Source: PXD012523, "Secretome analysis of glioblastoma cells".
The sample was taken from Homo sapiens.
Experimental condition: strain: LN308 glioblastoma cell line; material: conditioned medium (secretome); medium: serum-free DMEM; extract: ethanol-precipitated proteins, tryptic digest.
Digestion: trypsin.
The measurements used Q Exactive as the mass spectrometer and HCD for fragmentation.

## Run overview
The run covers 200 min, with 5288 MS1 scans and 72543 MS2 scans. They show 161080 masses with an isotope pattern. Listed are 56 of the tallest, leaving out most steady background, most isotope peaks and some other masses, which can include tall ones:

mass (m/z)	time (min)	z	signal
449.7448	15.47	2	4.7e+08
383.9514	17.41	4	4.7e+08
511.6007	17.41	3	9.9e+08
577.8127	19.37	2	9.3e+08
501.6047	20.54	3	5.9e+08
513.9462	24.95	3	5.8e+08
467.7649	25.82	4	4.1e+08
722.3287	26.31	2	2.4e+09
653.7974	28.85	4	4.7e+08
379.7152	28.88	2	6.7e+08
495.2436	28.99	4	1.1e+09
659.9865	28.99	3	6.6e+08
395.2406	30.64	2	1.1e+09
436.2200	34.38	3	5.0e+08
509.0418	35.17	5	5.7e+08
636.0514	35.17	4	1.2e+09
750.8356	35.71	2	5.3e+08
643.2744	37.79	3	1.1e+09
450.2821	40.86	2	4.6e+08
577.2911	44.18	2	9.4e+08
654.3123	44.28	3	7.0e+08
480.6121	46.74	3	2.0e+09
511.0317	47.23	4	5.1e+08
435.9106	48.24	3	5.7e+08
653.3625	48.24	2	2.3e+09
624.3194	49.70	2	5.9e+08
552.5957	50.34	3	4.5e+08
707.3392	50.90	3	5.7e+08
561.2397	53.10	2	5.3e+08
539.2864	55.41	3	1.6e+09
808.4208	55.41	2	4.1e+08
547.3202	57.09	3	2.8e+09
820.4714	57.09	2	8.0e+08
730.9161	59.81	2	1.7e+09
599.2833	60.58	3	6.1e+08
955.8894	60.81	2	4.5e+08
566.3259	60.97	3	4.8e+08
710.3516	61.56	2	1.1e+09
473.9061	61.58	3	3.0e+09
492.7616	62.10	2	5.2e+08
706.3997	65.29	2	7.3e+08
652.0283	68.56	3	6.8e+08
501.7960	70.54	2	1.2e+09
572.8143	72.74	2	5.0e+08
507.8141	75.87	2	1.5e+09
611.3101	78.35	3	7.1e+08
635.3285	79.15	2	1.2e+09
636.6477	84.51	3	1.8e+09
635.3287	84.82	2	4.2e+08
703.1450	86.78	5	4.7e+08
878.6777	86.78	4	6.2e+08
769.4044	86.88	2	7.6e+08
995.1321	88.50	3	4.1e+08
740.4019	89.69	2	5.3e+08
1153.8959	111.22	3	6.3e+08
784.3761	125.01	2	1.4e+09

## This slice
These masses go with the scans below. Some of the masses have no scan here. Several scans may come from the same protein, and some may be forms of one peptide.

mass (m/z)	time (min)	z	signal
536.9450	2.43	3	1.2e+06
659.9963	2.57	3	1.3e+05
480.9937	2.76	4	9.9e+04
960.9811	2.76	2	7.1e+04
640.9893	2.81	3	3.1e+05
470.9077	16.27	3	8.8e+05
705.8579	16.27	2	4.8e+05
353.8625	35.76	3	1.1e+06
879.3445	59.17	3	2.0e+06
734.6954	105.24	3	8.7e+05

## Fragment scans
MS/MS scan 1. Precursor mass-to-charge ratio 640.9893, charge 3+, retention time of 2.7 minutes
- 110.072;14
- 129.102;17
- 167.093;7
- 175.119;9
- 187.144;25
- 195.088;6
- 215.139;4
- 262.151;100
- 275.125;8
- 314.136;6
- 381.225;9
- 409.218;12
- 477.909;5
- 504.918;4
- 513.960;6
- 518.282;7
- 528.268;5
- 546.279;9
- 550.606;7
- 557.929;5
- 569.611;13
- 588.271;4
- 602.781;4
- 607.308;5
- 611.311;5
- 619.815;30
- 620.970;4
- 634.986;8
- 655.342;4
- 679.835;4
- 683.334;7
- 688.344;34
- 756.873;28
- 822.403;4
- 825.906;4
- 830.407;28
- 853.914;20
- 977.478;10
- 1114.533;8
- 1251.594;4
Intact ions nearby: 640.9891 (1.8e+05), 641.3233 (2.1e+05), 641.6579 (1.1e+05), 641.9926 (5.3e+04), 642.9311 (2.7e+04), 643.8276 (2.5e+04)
Top hit: TLGHHHPIRTEQHDSR, strong, 90%
From: Semaphorin-3A (SEMA3A, Q14563)
Fragment ions: imm H (110.072) | int GH-CO (167.093) | y1 (175.119) | a2 (187.144) | int GH (195.088) | b2 (215.139) | y2 (262.151) | int HH (275.125) | a4 (381.225) | b4 (409.218) | a5 (518.282) | b5-H2O (528.268) | b5 (546.279) | y13^3+ (550.606) | y14^3+ (569.611) | y15^3+ (607.308) | y10^2+ (619.815) | parent-H2O^3+ (634.986) | a6 (655.342) | y11-NH3^2+ (679.835) | b6 (683.334) | y11^2+ (688.344) | y12^2+ (756.873) | b14^2+ (830.407) | y14^2+ (853.914)

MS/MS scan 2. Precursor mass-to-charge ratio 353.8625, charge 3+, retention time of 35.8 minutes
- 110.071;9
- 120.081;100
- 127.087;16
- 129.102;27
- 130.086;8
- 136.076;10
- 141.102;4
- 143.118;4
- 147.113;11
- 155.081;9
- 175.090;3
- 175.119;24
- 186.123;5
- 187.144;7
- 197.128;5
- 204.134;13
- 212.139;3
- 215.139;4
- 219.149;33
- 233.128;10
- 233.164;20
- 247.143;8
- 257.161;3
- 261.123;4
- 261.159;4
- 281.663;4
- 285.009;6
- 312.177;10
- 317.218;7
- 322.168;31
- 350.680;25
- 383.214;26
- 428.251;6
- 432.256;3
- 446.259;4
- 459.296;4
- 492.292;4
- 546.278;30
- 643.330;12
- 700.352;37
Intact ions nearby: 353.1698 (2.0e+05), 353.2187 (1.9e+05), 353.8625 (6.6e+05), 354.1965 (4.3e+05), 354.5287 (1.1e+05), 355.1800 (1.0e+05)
Top hit: VFLGPYAHR, very strong, 99%
From: Semaphorin-3A (SEMA3A, Q14563)
Fragment ions: imm H (110.071) | imm F (120.081) | int GP-CO (127.087) | imm Y (136.076) | int GP (155.081) | y1 (175.119) | a2 (219.149) | int PY-CO (233.128) | int FL-CO (233.164) | b2 (247.143) | int PY (261.123) | int FL (261.159) | y2 (312.177) | y5^2+ (322.168) | y6^2+ (350.680) | y3 (383.214) | y4 (546.278) | y5 (643.330) | y6 (700.352)

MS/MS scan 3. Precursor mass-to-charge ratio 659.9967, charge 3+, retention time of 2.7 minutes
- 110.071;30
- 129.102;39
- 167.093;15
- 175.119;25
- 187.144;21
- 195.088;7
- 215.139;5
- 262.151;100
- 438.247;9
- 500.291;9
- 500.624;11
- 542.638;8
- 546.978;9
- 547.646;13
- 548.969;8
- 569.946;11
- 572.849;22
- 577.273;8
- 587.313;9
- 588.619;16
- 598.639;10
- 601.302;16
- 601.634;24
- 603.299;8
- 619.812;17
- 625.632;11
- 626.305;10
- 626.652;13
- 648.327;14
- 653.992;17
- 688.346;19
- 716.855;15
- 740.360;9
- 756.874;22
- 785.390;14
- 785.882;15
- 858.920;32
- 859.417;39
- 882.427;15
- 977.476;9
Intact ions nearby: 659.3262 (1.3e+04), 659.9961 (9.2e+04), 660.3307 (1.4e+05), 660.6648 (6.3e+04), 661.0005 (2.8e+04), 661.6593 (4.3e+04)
Top hit: TLGH[Carbamidomethyl]HHPIRTEQHDSR, very weak, 25% / TLGHH[Carbamidomethyl]HPIRTEQHDSR, very weak, 10%
Same sequence; the site is what is uncertain.
From: Semaphorin-3A (SEMA3A, Q14563), if the peptide is right
Fragment ions, taking the likeliest candidate: imm H (110.071) | y1 (175.119) | a2 (187.144) | b2 (215.139) | y2 (262.151) | y14^3+ (588.619) | b5 (603.299) | y10^2+ (619.812) | parent-H2O^3+ (653.992) | y11^2+ (688.346) | b6 (740.360) | y12^2+ (756.874) | b14^2+ (858.920) | b14^2+ isotope (859.417) | y14^2+ (882.427)

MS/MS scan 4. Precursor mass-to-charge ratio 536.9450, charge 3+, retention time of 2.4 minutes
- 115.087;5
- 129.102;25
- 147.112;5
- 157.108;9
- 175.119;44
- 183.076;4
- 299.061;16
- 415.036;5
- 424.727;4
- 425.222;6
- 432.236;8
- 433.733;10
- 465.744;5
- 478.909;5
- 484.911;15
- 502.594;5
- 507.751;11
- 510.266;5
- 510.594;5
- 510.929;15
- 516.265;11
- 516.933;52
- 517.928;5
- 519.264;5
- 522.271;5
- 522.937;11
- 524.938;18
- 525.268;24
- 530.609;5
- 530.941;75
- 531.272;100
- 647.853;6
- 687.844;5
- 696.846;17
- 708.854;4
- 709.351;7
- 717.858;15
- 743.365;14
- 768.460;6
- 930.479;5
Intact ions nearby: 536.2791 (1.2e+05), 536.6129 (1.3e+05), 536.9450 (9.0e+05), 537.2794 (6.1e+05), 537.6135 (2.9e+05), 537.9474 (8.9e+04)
Top hit: QRPGHTPGNSNKWK isolated at M+2, weak, 60%
From: Semaphorin-3A (SEMA3A, Q14563), if the peptide is right
Fragment ions: y1-H2O (129.102) | y1 (147.112) | y8^2+ (465.744) | b10-H2O^2+ (507.751) | y9^2+ (516.265) | parent-NH3^3+ (530.609) | parent-NH3^3+ isotope (530.941) | parent-NH3^3+ 2nd isotope (531.272) | y8 (930.479)

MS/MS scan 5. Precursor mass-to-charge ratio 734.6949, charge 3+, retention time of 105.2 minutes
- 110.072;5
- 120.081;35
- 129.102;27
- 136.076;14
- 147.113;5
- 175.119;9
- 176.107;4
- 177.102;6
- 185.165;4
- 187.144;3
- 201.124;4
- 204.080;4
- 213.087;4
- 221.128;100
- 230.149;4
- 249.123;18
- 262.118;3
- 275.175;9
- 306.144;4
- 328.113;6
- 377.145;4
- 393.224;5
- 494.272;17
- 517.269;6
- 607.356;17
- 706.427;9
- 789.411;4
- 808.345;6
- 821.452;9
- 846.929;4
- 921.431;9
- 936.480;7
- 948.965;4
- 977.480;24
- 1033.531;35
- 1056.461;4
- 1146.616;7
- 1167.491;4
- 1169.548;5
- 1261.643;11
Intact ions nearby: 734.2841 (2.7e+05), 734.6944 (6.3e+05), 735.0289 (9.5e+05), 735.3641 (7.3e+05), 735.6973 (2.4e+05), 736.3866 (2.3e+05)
Top hit: TFGGFDSTKDLPDDVITFAR, very strong, 99%
From: Semaphorin-3A (SEMA3A, Q14563)
Fragment ions: imm F (120.081) | y1 (175.119) | int PD (213.087) | a2 (221.128) | int TK (230.149) | b2 (249.123) | int FGG (262.118) | b3 (306.144) | int PDD (328.113) | int GGFD (377.145) | y3 (393.224) | y4 (494.272) | y9^2+ (517.269) | y5 (607.356) | y6 (706.427) | y14^2+ (789.411) | y7 (821.452) | y15^2+ (846.929) | y8 (936.480) | y17^2+ (948.965) | y18^2+ (977.480) | y9 (1033.531) | b10 (1056.461) | y10 (1146.616) | b11 (1169.548) | y11 (1261.643)

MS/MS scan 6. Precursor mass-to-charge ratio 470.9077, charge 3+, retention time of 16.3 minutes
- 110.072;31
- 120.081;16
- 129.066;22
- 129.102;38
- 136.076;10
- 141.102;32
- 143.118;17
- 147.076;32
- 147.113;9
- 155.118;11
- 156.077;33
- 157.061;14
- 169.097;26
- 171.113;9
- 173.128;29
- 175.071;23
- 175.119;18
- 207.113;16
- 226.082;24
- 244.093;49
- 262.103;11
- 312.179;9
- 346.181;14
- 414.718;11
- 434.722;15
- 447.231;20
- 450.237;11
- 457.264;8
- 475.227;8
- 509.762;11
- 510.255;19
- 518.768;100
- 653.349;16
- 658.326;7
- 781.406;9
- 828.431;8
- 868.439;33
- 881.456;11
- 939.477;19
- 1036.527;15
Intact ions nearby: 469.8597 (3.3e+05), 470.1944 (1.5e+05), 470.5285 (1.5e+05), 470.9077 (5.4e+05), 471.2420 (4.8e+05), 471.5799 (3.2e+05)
Top hit: SSSLPASQNNLRH, very strong, 99%
From: ADP-ribosylation factor-like protein 2-binding protein (ARL2BP, Q9Y2Y0)
Fragment ions: imm H (110.072) | int PA-CO (141.102) | a2 (147.076) | y1 (156.077) | b2-H2O (157.061) | int PA (169.097) | b2 (175.071) | b3-H2O (244.093) | b3 (262.103) | y2 (312.179) | y7^2+ (434.722) | y9-H2O^2+ (509.762) | y9-NH3^2+ (510.255) | y9^2+ (518.768) | y5 (653.349) | y6 (781.406) | y7 (868.439) | y8 (939.477) | y9 (1036.527)

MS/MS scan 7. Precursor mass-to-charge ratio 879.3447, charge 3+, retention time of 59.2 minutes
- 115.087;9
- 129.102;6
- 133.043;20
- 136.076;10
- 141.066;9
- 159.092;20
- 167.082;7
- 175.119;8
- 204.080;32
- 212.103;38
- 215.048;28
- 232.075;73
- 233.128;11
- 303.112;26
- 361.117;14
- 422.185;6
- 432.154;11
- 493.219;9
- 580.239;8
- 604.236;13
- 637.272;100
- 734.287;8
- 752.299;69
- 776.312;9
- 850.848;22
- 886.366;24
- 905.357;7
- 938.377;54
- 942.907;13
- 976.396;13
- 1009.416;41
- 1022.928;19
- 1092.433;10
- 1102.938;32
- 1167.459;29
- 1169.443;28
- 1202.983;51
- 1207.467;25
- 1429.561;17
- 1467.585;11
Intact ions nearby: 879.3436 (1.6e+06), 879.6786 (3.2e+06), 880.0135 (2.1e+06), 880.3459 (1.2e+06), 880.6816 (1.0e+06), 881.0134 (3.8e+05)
Top hit: AC[Carbamidomethyl]AEC[Carbamidomethyl]C[Carbamidomethyl]LARDPYC[Carbamidomethyl]AWDGSAC[Carbamidomethyl]SR, very strong, 99%
From: Semaphorin-3A (SEMA3A, Q14563)
Fragment ions: imm C(cam) (133.043) | imm Y (136.076) | imm W (159.092) | y1 (175.119) | a2 (204.080) | b2 (232.075) | b3 (303.112) | int C[Carbamidomethyl]AE (361.117) | y3 (422.185) | b4 (432.154) | y4 (493.219) | b10^2+ (604.236) | y6 (637.272) | b12^2+ (734.287) | y7 (752.299) | y14^2+ (850.848) | y15^2+ (886.366) | y8 (938.377) | y16^2+ (942.907) | y9 (1009.416) | y17^2+ (1022.928) | b9 (1092.433) | y18^2+ (1102.938) | y19^2+ (1167.459) | y10 (1169.443) | y20^2+ (1202.983) | b10 (1207.467) | y12 (1429.561) | b12 (1467.585)

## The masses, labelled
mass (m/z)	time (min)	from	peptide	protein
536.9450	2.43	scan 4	QRPGHTPGNSNKWK isolated at M+2 (uncertain)	SEMA3A, if the peptide is right
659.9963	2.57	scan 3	TLGH[Carbamidomethyl]HHPIRTEQHDSR (only a guess)	SEMA3A, if the peptide is right
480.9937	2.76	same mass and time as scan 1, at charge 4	TLGHHHPIRTEQHDSR	SEMA3A
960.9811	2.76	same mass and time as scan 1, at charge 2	TLGHHHPIRTEQHDSR	SEMA3A
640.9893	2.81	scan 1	TLGHHHPIRTEQHDSR	SEMA3A
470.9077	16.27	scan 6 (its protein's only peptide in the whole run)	SSSLPASQNNLRH	ARL2BP (rests on one peptide)
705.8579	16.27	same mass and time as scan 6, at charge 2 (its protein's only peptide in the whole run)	SSSLPASQNNLRH	ARL2BP (rests on one peptide)
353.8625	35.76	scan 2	VFLGPYAHR	SEMA3A
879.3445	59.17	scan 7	AC[Carbamidomethyl]AEC[Carbamidomethyl]C[Carbamidomethyl]LARDPYC[Carbamidomethyl]AWDGSAC[Carbamidomethyl]SR	SEMA3A
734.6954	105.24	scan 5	TFGGFDSTKDLPDDVITFAR	SEMA3A

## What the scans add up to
- Scans 1, 2, 5 and 7: 4 peptides of Semaphorin-3A (SEMA3A, Q14563). These scans cover residues 204-219, 351-359, 385-404 and 523-544 of its 771 residues. Scans 3 and 4 may belong here too.